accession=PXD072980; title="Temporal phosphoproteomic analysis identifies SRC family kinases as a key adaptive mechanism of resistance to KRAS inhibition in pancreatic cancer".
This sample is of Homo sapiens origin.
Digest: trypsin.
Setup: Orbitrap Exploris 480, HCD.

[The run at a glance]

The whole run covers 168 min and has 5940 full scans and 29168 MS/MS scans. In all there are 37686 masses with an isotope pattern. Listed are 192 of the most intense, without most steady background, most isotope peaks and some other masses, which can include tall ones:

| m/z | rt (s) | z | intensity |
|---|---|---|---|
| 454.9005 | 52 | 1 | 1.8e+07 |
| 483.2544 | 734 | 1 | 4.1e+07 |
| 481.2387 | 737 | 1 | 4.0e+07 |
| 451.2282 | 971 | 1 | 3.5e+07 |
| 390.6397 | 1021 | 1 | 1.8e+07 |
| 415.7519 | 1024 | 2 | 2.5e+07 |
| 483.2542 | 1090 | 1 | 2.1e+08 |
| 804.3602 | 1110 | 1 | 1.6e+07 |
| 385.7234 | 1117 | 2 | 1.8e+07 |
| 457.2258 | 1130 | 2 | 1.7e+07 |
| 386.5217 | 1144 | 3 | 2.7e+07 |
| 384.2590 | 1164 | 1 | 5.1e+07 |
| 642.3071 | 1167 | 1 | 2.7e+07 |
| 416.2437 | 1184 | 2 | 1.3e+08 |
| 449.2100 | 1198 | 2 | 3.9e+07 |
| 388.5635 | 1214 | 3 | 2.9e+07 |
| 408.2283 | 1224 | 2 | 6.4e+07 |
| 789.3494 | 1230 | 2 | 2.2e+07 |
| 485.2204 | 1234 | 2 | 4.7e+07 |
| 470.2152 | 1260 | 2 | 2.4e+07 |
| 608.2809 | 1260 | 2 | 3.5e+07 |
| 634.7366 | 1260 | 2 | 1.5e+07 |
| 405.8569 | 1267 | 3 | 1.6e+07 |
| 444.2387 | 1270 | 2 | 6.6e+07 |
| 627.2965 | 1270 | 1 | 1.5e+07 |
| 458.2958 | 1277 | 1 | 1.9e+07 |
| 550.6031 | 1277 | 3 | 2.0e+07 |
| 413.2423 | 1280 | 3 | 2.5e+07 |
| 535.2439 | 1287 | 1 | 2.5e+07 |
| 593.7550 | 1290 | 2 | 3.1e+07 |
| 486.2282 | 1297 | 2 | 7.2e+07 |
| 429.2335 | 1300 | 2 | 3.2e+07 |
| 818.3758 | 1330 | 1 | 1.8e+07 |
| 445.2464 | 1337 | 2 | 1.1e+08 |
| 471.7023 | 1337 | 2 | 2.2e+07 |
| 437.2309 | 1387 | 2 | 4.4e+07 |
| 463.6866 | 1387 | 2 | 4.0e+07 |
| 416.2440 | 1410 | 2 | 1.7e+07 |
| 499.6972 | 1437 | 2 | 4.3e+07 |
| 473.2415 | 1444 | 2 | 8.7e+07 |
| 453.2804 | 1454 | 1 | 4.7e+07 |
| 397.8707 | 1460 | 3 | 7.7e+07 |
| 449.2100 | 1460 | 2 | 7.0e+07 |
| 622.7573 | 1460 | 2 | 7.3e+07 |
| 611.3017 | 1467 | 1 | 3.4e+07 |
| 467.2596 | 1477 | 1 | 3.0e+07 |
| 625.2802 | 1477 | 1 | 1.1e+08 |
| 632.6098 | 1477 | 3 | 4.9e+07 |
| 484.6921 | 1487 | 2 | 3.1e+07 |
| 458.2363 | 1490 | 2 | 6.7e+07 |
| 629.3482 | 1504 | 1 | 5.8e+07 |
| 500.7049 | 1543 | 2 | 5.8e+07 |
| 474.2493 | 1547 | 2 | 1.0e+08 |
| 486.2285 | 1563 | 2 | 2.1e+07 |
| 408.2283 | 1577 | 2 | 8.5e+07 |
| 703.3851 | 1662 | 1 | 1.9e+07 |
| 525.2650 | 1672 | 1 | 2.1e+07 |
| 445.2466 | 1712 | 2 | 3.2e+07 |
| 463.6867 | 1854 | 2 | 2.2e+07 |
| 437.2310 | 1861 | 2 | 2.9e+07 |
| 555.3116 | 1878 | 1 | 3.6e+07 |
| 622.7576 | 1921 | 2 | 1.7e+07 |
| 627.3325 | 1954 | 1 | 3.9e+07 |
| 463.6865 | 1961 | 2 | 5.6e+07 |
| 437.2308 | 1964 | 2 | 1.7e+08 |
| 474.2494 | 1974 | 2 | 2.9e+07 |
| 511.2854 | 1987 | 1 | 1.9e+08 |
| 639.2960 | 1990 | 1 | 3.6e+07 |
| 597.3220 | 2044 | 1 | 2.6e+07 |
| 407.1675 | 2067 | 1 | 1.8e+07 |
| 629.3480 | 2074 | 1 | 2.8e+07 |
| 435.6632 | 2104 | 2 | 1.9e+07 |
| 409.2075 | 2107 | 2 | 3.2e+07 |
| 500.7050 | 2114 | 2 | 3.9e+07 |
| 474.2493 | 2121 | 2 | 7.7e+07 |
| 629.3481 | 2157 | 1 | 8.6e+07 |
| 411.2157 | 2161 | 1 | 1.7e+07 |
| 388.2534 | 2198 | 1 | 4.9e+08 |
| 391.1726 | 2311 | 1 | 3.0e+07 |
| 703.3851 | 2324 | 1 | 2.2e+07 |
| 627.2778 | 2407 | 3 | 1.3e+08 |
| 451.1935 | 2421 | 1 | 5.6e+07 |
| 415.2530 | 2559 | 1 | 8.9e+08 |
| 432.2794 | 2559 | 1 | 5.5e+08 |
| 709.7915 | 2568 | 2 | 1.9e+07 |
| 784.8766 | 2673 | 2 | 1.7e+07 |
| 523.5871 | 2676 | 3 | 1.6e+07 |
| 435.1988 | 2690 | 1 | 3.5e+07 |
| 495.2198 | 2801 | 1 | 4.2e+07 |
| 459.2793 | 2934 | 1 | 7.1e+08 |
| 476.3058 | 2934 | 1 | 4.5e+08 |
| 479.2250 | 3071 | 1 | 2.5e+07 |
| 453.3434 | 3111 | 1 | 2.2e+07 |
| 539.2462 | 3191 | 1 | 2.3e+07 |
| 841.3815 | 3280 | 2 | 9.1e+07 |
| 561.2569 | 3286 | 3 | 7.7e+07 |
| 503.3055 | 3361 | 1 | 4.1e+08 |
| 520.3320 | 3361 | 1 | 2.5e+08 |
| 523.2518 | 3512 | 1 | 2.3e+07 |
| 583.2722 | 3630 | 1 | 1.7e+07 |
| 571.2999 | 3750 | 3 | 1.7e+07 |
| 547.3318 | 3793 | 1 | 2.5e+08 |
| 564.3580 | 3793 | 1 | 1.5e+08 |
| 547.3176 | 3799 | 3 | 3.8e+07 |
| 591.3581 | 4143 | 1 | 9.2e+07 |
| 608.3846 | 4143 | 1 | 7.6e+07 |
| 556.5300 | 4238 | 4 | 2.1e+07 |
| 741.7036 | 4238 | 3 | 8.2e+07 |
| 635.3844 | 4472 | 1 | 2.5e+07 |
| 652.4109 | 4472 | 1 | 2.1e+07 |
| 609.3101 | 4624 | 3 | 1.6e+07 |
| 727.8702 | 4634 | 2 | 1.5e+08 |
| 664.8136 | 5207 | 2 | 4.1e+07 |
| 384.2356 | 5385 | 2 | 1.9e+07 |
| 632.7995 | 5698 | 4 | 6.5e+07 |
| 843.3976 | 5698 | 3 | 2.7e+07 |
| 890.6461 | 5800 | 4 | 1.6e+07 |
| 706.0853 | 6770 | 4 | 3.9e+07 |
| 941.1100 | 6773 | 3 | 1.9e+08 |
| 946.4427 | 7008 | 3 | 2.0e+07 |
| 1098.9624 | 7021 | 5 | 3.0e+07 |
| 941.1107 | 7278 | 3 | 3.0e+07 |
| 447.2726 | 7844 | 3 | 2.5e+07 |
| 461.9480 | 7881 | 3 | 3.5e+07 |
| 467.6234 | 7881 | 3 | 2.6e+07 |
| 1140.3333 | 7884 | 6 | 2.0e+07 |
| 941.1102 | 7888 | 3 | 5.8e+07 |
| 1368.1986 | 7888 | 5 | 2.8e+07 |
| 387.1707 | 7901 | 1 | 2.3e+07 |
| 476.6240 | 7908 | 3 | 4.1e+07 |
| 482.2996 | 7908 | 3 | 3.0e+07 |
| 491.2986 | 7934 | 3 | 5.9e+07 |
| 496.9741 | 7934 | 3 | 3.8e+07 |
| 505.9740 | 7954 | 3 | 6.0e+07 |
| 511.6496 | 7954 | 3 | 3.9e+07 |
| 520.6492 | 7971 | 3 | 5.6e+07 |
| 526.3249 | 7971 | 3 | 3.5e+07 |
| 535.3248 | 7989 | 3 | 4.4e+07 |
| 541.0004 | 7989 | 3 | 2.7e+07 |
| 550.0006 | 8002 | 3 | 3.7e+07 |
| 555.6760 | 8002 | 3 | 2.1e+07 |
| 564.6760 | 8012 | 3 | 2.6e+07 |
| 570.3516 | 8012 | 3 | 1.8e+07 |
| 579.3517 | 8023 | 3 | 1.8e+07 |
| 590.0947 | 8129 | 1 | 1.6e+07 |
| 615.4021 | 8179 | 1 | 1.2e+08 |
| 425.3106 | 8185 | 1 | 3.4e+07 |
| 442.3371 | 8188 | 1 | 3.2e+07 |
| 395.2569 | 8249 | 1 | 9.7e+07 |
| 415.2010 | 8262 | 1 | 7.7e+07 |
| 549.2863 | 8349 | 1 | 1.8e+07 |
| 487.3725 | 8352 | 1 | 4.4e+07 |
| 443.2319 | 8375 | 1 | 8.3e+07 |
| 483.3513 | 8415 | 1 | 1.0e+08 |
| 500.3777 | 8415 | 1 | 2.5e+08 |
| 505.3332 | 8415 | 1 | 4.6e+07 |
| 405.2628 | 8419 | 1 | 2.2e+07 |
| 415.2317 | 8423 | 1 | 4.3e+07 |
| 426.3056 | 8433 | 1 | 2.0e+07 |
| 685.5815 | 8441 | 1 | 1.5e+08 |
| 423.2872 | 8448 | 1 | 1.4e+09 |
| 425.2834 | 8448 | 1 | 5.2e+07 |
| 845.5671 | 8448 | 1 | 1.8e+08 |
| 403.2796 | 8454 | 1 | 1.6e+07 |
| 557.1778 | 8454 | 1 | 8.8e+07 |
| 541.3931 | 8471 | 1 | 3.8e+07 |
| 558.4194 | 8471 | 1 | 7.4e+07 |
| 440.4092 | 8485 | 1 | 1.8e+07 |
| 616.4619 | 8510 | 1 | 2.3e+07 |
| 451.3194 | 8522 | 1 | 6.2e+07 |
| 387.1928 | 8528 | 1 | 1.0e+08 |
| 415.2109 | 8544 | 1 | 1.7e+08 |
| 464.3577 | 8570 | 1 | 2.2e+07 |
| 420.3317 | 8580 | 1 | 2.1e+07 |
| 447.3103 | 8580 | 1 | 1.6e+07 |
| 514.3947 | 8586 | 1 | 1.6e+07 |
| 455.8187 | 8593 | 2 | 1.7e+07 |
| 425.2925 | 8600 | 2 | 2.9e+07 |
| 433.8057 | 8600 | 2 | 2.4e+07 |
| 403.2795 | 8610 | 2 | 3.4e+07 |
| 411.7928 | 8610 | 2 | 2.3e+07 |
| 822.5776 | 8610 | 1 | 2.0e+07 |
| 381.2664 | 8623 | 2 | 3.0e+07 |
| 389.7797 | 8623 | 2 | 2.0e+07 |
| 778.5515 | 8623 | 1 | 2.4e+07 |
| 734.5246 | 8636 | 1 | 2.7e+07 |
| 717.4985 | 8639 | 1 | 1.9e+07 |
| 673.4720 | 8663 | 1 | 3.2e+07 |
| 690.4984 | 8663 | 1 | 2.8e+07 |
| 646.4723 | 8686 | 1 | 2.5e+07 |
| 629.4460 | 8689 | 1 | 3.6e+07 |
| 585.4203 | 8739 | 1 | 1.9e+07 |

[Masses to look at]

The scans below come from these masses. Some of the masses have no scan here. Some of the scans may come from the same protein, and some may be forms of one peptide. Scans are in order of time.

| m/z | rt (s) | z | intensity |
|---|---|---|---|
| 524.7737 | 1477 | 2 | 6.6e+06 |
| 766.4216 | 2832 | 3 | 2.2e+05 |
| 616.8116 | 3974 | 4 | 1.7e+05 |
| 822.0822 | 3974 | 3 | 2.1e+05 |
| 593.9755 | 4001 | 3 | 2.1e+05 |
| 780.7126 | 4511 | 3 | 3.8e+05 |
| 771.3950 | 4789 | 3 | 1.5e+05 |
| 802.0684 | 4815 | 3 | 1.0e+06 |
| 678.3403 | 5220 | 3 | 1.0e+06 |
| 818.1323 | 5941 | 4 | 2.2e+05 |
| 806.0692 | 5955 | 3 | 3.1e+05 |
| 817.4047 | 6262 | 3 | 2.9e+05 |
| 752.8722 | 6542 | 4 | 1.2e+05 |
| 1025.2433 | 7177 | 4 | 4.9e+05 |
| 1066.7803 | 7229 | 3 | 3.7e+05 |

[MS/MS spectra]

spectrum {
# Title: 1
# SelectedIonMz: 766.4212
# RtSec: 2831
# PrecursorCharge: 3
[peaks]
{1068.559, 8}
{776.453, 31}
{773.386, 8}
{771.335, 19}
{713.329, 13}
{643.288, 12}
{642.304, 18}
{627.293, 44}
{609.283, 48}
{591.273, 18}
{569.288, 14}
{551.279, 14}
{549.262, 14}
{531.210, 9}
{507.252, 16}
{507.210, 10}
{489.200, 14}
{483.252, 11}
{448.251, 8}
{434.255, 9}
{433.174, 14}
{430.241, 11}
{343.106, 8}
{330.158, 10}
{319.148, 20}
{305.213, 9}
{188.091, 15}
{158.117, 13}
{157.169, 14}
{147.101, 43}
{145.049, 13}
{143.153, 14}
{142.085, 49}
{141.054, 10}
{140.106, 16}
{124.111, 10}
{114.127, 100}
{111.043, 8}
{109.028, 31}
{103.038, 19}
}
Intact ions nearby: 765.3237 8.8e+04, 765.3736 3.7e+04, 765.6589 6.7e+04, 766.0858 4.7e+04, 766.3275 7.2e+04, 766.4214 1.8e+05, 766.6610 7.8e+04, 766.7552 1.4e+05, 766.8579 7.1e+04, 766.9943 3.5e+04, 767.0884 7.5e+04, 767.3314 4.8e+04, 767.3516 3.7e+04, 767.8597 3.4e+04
Top candidate: (+304.21)-EQGNIY(+79.97)K(+304.21)PNNK(+304.21)
Match probability: 60%
Lower-ranked matches: another sequence or form (prob. 40%)
Source protein: Caveolin-1 (CAV1, Q03135), if the peptide is right
Fragment annotation: y4 776.453, b1 +(+304.21)-E 434.255, cleaved tag 305.213

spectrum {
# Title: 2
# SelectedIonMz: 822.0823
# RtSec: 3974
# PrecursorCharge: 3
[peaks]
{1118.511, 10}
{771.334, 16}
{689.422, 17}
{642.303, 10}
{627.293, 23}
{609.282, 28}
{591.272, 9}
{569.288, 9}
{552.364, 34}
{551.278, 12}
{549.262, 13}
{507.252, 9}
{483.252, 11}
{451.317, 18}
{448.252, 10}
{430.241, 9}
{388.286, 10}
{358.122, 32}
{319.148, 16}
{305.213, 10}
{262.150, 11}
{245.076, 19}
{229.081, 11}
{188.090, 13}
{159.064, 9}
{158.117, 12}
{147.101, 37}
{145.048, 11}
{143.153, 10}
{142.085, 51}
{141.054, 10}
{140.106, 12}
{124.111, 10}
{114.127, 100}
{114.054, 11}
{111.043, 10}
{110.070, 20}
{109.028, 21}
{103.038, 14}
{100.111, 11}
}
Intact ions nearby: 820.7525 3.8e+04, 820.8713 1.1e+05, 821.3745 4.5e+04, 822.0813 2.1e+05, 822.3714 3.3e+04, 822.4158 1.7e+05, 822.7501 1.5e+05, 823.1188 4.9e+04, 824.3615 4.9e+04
Top candidate: (+42.01)-ADELSEK(+304.21)QVY(+79.97)DAHTK(+304.21)
Match probability: 98%
Lower-ranked matches: -
Source protein: Caveolin-1 (CAV1, Q03135)
Fragment annotation: y1 +K(+304.21) 451.317, y2 +T 552.364, y3 +H 689.422, y6 +Y(+79.97)DA 1118.511, b1 +(+42.01)-A 114.054, b2 +D 229.081, b3 +E 358.122, Imm-H 110.070, cleaved tag 305.213

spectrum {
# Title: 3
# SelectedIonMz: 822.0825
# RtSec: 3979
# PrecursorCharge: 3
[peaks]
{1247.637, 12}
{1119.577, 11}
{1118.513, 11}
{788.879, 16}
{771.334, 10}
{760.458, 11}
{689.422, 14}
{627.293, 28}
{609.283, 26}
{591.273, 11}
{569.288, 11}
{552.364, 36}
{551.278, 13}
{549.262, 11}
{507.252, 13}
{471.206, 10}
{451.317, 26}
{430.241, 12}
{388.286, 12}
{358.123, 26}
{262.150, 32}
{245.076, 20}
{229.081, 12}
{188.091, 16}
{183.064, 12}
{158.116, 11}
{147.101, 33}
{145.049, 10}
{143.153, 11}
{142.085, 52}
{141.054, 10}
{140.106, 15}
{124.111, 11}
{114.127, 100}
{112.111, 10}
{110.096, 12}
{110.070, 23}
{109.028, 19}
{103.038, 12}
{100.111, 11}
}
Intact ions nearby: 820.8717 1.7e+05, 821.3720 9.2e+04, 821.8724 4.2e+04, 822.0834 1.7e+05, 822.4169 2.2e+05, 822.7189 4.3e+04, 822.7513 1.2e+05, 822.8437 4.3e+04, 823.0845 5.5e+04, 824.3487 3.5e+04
The same precursor as scan 2 and at about the same time. Shared peaks include that scan's b2, b3, y1, y2, y3 and y6.
Top candidate: (+42.01)-ADELSEK(+304.21)QVY(+79.97)DAHTK(+304.21)
Match probability: 99%
Lower-ranked matches: -
Source protein: Caveolin-1 (CAV1, Q03135)
Fragment annotation: y1 +K(+304.21) 451.317, y2 +T 552.364, y3 +H 689.422, y4 +A 760.458, y6 +Y(+79.97)D 1118.513, b2 +(+42.01)-AD 229.081, b3 +E 358.123, b4 +L 471.206, b7 +SEK(+304.21) 1119.577, b8 +Q 1247.637, Imm-H 110.070

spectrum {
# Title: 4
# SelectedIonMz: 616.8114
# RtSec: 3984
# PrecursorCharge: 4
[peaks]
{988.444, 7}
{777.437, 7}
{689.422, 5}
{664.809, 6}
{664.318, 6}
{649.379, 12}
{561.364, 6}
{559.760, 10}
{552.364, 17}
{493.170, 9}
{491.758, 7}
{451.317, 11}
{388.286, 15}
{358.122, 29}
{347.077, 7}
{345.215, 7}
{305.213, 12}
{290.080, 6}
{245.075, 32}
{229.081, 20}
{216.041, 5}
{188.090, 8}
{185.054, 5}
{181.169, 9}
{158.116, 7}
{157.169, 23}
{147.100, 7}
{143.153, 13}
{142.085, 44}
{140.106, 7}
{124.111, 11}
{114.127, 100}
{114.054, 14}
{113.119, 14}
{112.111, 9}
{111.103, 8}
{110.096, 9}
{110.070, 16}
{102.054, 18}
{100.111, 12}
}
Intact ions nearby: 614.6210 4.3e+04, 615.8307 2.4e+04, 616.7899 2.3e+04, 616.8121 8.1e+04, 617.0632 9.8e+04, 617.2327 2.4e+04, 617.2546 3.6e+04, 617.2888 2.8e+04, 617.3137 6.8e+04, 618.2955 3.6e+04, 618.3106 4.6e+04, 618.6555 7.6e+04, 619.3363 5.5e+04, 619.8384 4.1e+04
The same neutral mass as scan 2, at another charge and at about the same time. Shared peaks include that scan's b1, b2, b3, y1, y2 and y3.
Top candidate: (+42.01)-ADELSEK(+304.21)QVY(+79.97)DAHTK(+304.21)
Match probability: 98%
Lower-ranked matches: -
Source protein: Caveolin-1 (CAV1, Q03135)
Fragment annotation: y1 +K(+304.21) 451.317, y2 +T 552.364, y3 +H 689.422, y3++ 345.215, y6++ +Y(+79.97)DA 559.760, b1 +(+42.01)-A 114.054, b2 +D 229.081, b3 +E 358.122, y8-H2O++ 664.318, y8-NH3++ 664.809, internal SEK(+304.21) 649.379, internal SEK(+304.21)Q 777.437, Imm-E 102.054, Imm-H 110.070, Imm-Y(ph) 216.041, cleaved tag 305.213

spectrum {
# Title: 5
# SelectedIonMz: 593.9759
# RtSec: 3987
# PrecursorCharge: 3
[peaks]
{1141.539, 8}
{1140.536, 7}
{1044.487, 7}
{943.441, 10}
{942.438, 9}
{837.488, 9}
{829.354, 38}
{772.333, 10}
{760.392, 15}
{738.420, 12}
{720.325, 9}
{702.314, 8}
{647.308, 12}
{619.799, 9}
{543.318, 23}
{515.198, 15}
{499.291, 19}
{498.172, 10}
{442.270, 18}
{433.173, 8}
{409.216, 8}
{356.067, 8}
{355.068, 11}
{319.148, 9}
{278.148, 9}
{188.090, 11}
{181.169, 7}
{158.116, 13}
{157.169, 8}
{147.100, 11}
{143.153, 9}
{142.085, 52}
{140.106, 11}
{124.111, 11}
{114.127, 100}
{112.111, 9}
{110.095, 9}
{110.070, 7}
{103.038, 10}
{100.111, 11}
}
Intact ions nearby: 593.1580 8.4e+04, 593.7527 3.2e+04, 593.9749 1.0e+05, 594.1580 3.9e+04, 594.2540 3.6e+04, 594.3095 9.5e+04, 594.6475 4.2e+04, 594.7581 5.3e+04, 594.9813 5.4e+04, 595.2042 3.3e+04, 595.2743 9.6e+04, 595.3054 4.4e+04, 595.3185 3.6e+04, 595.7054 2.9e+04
Top candidate: (+304.21)-HTPPTIGGSLPY(+79.97)R
Match probability: 99%
Lower-ranked matches: -
Source protein: Abl interactor 2 (ABI2, Q9NYB9)
Fragment annotation: y3 +PY(+79.97)R 515.198, y6 +GSL 772.333, y7 +G 829.354, y8 +I 942.438, y10 +PT 1140.536, b1 +(+304.21)-H 442.270, b2 +T 543.318, y3-NH3 498.172, Imm-H 110.070, y8 13C 943.441, y10 13C 1141.539

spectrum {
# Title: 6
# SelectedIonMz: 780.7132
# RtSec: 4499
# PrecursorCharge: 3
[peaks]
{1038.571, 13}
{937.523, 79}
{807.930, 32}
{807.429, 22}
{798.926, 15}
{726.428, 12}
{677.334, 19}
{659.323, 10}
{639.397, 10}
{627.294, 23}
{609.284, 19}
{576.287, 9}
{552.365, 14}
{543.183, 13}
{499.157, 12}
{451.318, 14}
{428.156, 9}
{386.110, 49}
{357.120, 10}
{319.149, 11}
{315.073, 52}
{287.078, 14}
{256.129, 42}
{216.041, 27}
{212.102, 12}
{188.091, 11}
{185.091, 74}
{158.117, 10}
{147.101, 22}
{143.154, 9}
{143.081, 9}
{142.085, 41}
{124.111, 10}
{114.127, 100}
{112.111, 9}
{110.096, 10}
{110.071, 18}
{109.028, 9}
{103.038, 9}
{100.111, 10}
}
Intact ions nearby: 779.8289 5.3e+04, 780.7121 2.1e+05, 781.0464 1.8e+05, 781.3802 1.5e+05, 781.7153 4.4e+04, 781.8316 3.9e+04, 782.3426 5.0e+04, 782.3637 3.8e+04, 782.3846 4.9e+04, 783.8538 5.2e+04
Top candidate: (+42.01)-AAAY(+79.97)LDPNLNHTPNSSTK(+304.21)
Match probability: 99%
Lower-ranked matches: -
Source protein: Focal adhesion kinase 1 (PTK2, Q05397)
Fragment annotation: y1 +K(+304.21) 451.318, y2 +T 552.365, y3 +S 639.397, y4 +S 726.428, y6 +PN 937.523, y7 +T 1038.571, y12++ 807.429, b2 +(+42.01)-AA 185.091, b3 +A 256.129, b4 +Y(+79.97) 499.157, internal AAY(+79.97) 386.110, internal AY(+79.97)L 428.156, internal AY(+79.97)LD 543.183, internal PNLNH 576.287, internal PNLNHT 677.334, Imm-H 110.071, Imm-Y(ph) 216.041, y12++ 13C 807.930

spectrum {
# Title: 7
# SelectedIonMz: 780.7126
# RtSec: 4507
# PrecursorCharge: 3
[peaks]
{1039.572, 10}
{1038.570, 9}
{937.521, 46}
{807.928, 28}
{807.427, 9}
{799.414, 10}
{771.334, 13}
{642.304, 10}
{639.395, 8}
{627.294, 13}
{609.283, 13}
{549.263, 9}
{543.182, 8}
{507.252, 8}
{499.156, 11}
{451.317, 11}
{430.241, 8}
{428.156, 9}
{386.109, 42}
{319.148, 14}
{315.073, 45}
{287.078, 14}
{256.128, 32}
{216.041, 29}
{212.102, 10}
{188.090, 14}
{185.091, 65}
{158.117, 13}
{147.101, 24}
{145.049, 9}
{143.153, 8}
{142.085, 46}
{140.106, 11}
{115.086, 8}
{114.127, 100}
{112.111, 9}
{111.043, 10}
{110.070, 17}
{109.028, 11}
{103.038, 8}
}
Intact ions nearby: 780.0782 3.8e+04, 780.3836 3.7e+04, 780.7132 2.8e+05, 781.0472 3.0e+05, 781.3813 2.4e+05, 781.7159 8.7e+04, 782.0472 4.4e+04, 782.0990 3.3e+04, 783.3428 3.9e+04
Same precursor as scan 6 and at about the same time. Shared peaks include scan 6's b2, b3, b4, y1, y3, y6, y7 and y12++.
Top candidate: (+42.01)-AAAY(+79.97)LDPNLNHTPNSSTK(+304.21)
Match probability: 90%
Lower-ranked matches: -
Source protein: Focal adhesion kinase 1 (PTK2, Q05397)
Fragment annotation: y1 +K(+304.21) 451.317, y3 +ST 639.395, y6 +PNS 937.521, y7 +T 1038.570, y12++ 807.427, b2 +(+42.01)-AA 185.091, b3 +A 256.128, b4 +Y(+79.97) 499.156, internal AAY(+79.97) 386.109, internal AY(+79.97)L 428.156, internal AY(+79.97)LD 543.182, Imm-H 110.070, Imm-Y(ph) 216.041, y7 13C 1039.572

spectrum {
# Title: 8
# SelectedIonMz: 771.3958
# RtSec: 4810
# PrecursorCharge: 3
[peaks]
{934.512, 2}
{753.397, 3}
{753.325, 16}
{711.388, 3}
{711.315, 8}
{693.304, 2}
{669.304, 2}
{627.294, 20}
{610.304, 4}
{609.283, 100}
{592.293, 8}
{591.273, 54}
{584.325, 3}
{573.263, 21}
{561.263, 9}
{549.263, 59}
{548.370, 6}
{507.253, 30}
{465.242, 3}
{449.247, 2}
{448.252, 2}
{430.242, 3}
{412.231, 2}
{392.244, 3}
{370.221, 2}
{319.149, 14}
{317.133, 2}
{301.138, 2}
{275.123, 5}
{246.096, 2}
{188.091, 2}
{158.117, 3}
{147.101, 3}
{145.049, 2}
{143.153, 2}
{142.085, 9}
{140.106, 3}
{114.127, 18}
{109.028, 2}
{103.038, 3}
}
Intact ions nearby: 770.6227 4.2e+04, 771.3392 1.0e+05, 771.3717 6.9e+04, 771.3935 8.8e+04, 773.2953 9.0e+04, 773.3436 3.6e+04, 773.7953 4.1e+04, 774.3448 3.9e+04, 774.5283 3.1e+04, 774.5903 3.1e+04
Top candidate: (+304.21)-SPPSY(+79.97)SVLYPSSDPK(+304.21)
Match probability: 50%
Lower-ranked matches: (+304.21)-SPPSYSVLY(+79.97)PSSDPK(+304.21) (prob. 10%); another sequence or form (prob. 40%)
Source protein: Synaptopodin (SYNPO, Q8N3V7), if the peptide is right
Fragment annotation, taking the likeliest candidate: y2 +PK(+304.21) 548.370, y6 934.512, b1 +(+304.21)-S 392.244

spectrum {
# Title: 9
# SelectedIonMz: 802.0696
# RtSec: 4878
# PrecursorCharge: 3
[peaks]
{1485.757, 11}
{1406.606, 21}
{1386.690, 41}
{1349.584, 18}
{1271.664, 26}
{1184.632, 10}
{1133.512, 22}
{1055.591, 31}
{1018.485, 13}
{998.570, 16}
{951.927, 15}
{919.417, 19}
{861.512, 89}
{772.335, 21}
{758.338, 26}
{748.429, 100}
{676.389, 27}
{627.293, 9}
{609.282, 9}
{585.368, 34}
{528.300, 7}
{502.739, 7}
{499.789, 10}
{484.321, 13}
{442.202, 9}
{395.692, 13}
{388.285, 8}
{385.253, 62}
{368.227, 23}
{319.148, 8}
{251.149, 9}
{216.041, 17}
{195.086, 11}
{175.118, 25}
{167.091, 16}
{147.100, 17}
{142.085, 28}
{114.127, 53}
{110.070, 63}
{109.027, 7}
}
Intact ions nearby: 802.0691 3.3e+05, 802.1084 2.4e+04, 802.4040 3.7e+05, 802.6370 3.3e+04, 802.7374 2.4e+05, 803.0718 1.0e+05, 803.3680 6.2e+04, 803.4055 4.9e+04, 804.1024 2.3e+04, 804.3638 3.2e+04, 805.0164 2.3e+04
Top candidate: (+42.01)-SGGK(+304.21)Y(+79.97)VDSEGHLYTVPIR
Match probability: 99%
Lower-ranked matches: -
Source protein: Caveolin-1 (CAV1, Q03135)
Fragment annotation: y1 +R 175.118, y3 +PI 385.253, y4 +V 484.321, y5 +T 585.368, y6 +Y 748.429, y7 +L 861.512, y8 +H 998.570, y8++ 499.789, y9 +G 1055.591, y9++ 528.300, y10 +E 1184.632, y11 +S 1271.664, y12 +D 1386.690, y13 +V 1485.757, b4 676.389, b5 +Y(+79.97) 919.417, b6 +V 1018.485, b7 +D 1133.512, b9 +SE 1349.584, b10 +G 1406.606, b11++ +H 772.335, y3-NH3 368.227, b14-H2O++ 951.927, internal GH-CO 167.091, internal GH 195.086, internal HL 251.149, Imm-H 110.070, Imm-Y(ph) 216.041

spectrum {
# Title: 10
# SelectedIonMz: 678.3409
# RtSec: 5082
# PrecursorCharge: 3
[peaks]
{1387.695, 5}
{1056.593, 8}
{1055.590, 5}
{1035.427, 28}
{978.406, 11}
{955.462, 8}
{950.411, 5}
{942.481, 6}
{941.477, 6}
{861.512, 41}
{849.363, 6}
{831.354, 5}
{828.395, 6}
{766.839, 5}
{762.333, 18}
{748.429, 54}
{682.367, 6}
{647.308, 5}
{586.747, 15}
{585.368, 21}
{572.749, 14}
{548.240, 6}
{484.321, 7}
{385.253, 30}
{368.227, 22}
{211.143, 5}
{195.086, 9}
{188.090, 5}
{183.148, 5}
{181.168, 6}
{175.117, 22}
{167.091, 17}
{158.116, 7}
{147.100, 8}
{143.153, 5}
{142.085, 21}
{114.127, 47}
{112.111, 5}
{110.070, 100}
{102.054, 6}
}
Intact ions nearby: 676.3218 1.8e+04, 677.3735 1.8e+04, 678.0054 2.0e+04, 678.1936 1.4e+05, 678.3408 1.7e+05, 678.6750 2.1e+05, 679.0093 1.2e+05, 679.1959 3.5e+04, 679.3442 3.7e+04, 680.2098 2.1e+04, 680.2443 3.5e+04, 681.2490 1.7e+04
Compared with scan 9, the neutral mass is about 371.19 Da lighter. The peaks in common include that scan's y1, y3, y4, y5, y6, y7 and y9. Moved by the same mass: that scan's b5 to 548.240 (b1 here), b6 to 647.308 (b2 here), b7 to 762.333 (b3 here), b9 to 978.406 (b5 here), b10 to 1035.427 (b6 here).
Top candidate: (+304.21)-Y(+79.97)VDSEGHLYTVPIR
Match probability: 99%
Lower-ranked matches: -
Source protein: Caveolin-1 (CAV1, Q03135)
Fragment annotation: y1 +R 175.117, y3 +PI 385.253, y4 +V 484.321, y5 +T 585.368, y6 +Y 748.429, y7 +L 861.512, y9 +GH 1055.590, b1 +(+304.21)-Y(+79.97) 548.240, b2 +V 647.308, b3 +D 762.333, b4 +S 849.363, b5 +E 978.406, b6 +G 1035.427, b7++ +H 586.747, y3-NH3 368.227, b4-H2O 831.354, a5 950.411, internal GH-CO 167.091, internal PI-CO 183.148, internal GH 195.086, internal PI 211.143, Imm-E 102.054, Imm-H 110.070

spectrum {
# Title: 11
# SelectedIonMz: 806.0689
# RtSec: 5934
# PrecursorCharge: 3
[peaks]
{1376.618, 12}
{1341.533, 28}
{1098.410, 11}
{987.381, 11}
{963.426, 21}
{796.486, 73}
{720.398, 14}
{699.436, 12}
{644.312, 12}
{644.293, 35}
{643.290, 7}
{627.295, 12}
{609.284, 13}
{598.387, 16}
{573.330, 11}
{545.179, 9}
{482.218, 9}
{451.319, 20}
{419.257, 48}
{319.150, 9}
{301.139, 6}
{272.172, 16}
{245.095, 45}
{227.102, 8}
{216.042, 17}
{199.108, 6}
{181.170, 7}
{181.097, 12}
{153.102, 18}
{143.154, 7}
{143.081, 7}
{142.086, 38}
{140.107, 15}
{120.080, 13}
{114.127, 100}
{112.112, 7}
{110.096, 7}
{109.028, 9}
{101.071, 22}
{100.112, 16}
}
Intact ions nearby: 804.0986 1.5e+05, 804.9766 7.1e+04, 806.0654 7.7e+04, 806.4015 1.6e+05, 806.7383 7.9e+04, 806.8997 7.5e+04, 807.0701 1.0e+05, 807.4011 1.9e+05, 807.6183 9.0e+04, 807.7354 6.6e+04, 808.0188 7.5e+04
Top candidate: (+304.21)-NPGFY(+79.97)VEANPM(+15.99)PTFK(+304.21)
Match probability: 99%
Lower-ranked matches: -
Source protein: 1-phosphatidylinositol 4,5-bisphosphate phosphodiesterase gamma-1 (PLCG1, P19174)
Fragment annotation: y1 +K(+304.21) 451.319, y2 +F 598.387, y3 +T 699.436, y4 +P 796.486, b1 +(+304.21)-N 419.257, b3 +PG 573.330, b4 +F 720.398, b5 +Y(+79.97) 963.426, b9 1376.618, internal PGFY(+79.97) 545.179, Imm-F 120.080, Imm-Y(ph) 216.042

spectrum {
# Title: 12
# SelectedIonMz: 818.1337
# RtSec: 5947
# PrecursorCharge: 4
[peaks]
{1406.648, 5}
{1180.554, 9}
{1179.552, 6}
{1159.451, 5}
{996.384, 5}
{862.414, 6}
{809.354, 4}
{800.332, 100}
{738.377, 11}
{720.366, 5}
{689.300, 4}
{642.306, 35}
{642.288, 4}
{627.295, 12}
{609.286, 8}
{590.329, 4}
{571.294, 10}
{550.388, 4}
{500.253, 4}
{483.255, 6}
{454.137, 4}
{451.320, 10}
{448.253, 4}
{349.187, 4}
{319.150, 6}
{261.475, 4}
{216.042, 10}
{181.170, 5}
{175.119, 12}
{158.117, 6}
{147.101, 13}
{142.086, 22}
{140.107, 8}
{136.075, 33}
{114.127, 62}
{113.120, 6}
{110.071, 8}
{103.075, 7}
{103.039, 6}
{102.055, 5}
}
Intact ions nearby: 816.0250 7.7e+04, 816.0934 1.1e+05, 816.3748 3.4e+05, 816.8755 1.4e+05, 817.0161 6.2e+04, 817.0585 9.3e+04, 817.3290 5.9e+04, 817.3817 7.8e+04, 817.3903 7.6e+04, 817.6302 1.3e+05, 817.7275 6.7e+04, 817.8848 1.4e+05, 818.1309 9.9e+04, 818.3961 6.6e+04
Top candidate: unknown

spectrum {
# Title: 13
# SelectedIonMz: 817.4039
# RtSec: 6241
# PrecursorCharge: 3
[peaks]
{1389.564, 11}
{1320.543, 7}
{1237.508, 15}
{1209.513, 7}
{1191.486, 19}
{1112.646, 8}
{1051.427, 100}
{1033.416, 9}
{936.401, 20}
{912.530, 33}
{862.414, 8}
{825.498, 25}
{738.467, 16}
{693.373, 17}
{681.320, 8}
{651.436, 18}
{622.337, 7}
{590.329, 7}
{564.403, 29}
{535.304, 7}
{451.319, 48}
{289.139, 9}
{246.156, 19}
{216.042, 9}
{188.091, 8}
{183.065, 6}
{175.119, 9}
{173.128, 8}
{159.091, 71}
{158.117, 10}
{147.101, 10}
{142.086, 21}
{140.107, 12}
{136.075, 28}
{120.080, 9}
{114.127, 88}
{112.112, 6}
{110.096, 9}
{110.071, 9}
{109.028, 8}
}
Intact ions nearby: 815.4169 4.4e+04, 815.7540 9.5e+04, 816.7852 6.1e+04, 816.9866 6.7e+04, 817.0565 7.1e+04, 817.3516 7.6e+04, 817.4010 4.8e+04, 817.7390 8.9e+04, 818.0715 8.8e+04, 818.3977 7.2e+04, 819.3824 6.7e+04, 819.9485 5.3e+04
Top candidate: (+304.21)-TESAY(+79.97)DWTSLSSSSIK(+304.21)
Match probability: 99%
Lower-ranked matches: -
Source protein: Ras-associated and pleckstrin homology domains-containing protein 1 (RAPH1, Q70E73)
Fragment annotation: y1 +K(+304.21) 451.319, y2 +I 564.403, y3 +S 651.436, y4 +S 738.467, y5 +S 825.498, y6 +S 912.530, y8 +SL 1112.646, b2 +(+304.21)-TE 535.304, b3 +S 622.337, b4 +A 693.373, b5 +Y(+79.97) 936.401, b6 +D 1051.427, b7 +W 1237.508, b6-H2O 1033.416, b8-H2O 1320.543, a7 1209.513, Imm-Y 136.075, Imm-W 159.091, Imm-Y(ph) 216.042

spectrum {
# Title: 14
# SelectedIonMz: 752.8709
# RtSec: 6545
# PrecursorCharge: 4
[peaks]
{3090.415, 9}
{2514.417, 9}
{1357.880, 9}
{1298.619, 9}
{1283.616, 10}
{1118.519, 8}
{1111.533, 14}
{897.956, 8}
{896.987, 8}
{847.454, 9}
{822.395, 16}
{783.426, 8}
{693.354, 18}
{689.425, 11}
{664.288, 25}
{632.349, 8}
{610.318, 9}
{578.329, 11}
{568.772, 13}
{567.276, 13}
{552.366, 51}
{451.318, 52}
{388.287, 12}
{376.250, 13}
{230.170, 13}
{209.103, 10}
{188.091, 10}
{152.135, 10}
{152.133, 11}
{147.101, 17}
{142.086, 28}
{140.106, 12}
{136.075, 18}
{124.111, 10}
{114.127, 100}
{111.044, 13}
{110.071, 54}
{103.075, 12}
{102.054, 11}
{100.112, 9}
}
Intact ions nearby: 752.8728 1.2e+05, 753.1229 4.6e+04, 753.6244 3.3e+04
Compared with scan 3, the neutral mass is about 544.23 Da heavier. Recurring here: that scan's y1, y2, y3 and y6.
Top candidate: (+304.21)-AMADELS(+79.97)EK(+304.21)QVY(+79.97)DAHTK(+304.21)
Match probability: 99%
Lower-ranked matches: -
Source protein: Caveolin-1 (CAV1, Q03135)
Fragment annotation: y1 +K(+304.21) 451.318, y2 +T 552.366, y3 +H 689.425, y6 +Y(+79.97)DA 1118.519, b1 +(+304.21)-A 376.250, b3 +MA 578.329, b4 +D 693.354, b5 +E 822.395, b9-H3PO4++ 783.426, b10-H3PO4++ 847.454, b11-H3PO4++ 896.987, b14-H3PO4++ 1111.533, internal AH 209.103, Imm-E 102.054, Imm-H 110.071, Imm-Y 136.075

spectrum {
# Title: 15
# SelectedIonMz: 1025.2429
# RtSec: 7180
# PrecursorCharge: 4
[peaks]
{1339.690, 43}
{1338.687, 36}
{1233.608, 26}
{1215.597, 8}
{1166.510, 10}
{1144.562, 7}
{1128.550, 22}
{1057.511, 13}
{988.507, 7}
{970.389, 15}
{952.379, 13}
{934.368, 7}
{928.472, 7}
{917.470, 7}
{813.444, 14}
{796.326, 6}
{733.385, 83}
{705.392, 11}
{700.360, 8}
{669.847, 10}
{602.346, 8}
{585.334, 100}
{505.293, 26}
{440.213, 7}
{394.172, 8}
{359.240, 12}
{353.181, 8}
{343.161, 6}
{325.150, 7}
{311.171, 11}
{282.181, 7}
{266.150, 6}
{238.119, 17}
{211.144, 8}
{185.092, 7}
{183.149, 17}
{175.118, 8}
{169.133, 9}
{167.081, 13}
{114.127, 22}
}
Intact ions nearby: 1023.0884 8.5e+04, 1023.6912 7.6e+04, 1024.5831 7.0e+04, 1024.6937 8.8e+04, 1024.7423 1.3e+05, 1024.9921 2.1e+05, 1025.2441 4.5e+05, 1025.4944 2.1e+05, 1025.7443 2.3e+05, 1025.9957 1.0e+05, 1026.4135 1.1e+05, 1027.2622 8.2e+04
Top candidate: (+304.21)-AEPMPSASSAPPASSLY(+79.97)SSPVNSSAPLAEDIDPELAR with an M+2 precursor
Match probability: 40%
Lower-ranked matches: (+304.21)-AEPMPSASSAPPASSLYSS(+79.97)PVNSSAPLAEDIDPELAR with an M+2 precursor (prob. 20%); (+304.21)-AEPMPSASSAPPAS(+79.97)SLYSSPVNSSAPLAEDIDPELAR with an M+2 precursor (prob. 5%); (+304.21)-AEPMPSASSAPPASS(+79.97)LYSSPVNSSAPLAEDIDPELAR with an M+2 precursor (prob. 5%); another sequence or form (prob. 30%)
Source protein: Hepatocyte growth factor-regulated tyrosine kinase substrate (HGS, O14964), if the peptide is right
Fragment annotation, taking the likeliest candidate: y1 +R 175.118, y3 +LA 359.240, y5 +PE 585.334, y6 +D 700.360, y7 +I 813.444, y8 +D 928.472, y9 +E 1057.511, y10 +A 1128.550, y12 +PL 1338.687, y12++ 669.847, b2 +(+304.21)-AE 505.293, b3 +P 602.346, b4 +M 733.385, b6 +PS 917.470, b7 +A 988.507, b10 +SSA 1233.608, b9-H2O 1144.562, b10-H2O 1215.597, a4 705.392, internal PS-H2O 167.081, internal PL-CO 183.149, internal PS 185.092, internal PL 211.144, internal APP 266.150, internal APL 282.181, internal PVN 311.171, internal PSAS 343.161, internal SAPP 353.181, internal PPASS 440.213, y12 13C 1339.690

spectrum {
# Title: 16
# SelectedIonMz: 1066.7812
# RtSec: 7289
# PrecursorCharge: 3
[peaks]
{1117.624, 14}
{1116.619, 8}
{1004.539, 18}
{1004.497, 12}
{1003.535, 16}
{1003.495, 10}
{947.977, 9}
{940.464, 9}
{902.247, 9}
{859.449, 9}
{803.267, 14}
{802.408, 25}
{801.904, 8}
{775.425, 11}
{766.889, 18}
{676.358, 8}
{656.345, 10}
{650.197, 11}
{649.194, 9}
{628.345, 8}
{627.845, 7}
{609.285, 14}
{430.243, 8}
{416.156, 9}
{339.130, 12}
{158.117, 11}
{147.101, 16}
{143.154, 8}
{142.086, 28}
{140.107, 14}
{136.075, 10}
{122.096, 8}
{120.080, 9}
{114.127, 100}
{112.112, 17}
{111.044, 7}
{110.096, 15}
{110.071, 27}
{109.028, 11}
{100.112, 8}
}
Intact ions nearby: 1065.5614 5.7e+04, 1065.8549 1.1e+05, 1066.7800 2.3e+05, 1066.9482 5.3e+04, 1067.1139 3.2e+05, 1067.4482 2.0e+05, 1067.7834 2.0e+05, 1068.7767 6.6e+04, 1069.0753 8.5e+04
Top candidate: (+304.21)-ENQVVELHYDAIC(+57.02)QYMGPSDT(+79.97)DDD
Match probability: 30%
Lower-ranked matches: (+304.21)-ENQVVELHYDAIC(+57.02)QY(+79.97)MGPSDTDDD (prob. 25%); (+304.21)-ENQVVELHYDAIC(+57.02)QYMGPS(+79.97)DTDDD (prob. 25%); another sequence or form (prob. 20%)
Source protein: G-patch domain and KOW motifs-containing protein (GPKOW, Q92917)
Fragment annotation, taking the likeliest candidate: b3 +(+304.21)-ENQ 676.358, b4 +V 775.425, b6 +VE 1003.535, b7 +L 1116.619, b11++ 801.904, y6-H3PO4 649.194, y8-H3PO4 803.267, Imm-H 110.071, Imm-Y 136.075, b6 13C 1004.539

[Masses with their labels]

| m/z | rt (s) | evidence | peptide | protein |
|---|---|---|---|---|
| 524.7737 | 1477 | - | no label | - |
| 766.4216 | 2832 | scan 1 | (+304.21)-EQGNIY(+79.97)K(+304.21)PNNK(+304.21) (uncertain) | CAV1, if the peptide is right |
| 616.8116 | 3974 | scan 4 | (+42.01)-ADELSEK(+304.21)QVY(+79.97)DAHTK(+304.21) | CAV1 |
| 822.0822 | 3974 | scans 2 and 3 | (+42.01)-ADELSEK(+304.21)QVY(+79.97)DAHTK(+304.21) | CAV1 |
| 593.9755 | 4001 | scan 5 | (+304.21)-HTPPTIGGSLPY(+79.97)R | ABI2 |
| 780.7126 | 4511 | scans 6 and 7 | (+42.01)-AAAY(+79.97)LDPNLNHTPNSSTK(+304.21) | PTK2 |
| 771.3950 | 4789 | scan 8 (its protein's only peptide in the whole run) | (+304.21)-SPPSY(+79.97)SVLYPSSDPK(+304.21) (uncertain) | SYNPO, if the peptide is right (rests on one peptide) |
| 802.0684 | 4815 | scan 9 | (+42.01)-SGGK(+304.21)Y(+79.97)VDSEGHLYTVPIR | CAV1 |
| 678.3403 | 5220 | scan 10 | (+304.21)-Y(+79.97)VDSEGHLYTVPIR | CAV1 |
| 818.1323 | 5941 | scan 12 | no label | - |
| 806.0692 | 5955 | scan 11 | (+304.21)-NPGFY(+79.97)VEANPM(+15.99)PTFK(+304.21) | PLCG1 |
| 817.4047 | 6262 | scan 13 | (+304.21)-TESAY(+79.97)DWTSLSSSSIK(+304.21) | RAPH1 |
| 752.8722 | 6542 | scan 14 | (+304.21)-AMADELS(+79.97)EK(+304.21)QVY(+79.97)DAHTK(+304.21) | CAV1 |
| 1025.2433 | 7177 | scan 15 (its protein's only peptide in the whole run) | (+304.21)-AEPMPSASSAPPASSLY(+79.97)SSPVNSSAPLAEDIDPELAR with an M+2 precursor (only a guess) | HGS, if the peptide is right (rests on one peptide) |
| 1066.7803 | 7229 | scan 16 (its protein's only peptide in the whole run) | (+304.21)-ENQVVELHYDAIC(+57.02)QYMGPSDT(+79.97)DDD (site uncertain) | GPKOW (rests on one peptide) |

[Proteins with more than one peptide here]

- Scans 2, 3, 4, 9, 10 and 14: 4 peptides of Caveolin-1 (CAV1, Q03135). These scans cover residues 2-19 and 31-47 of its 178 residues. Scan 1 may belong here too.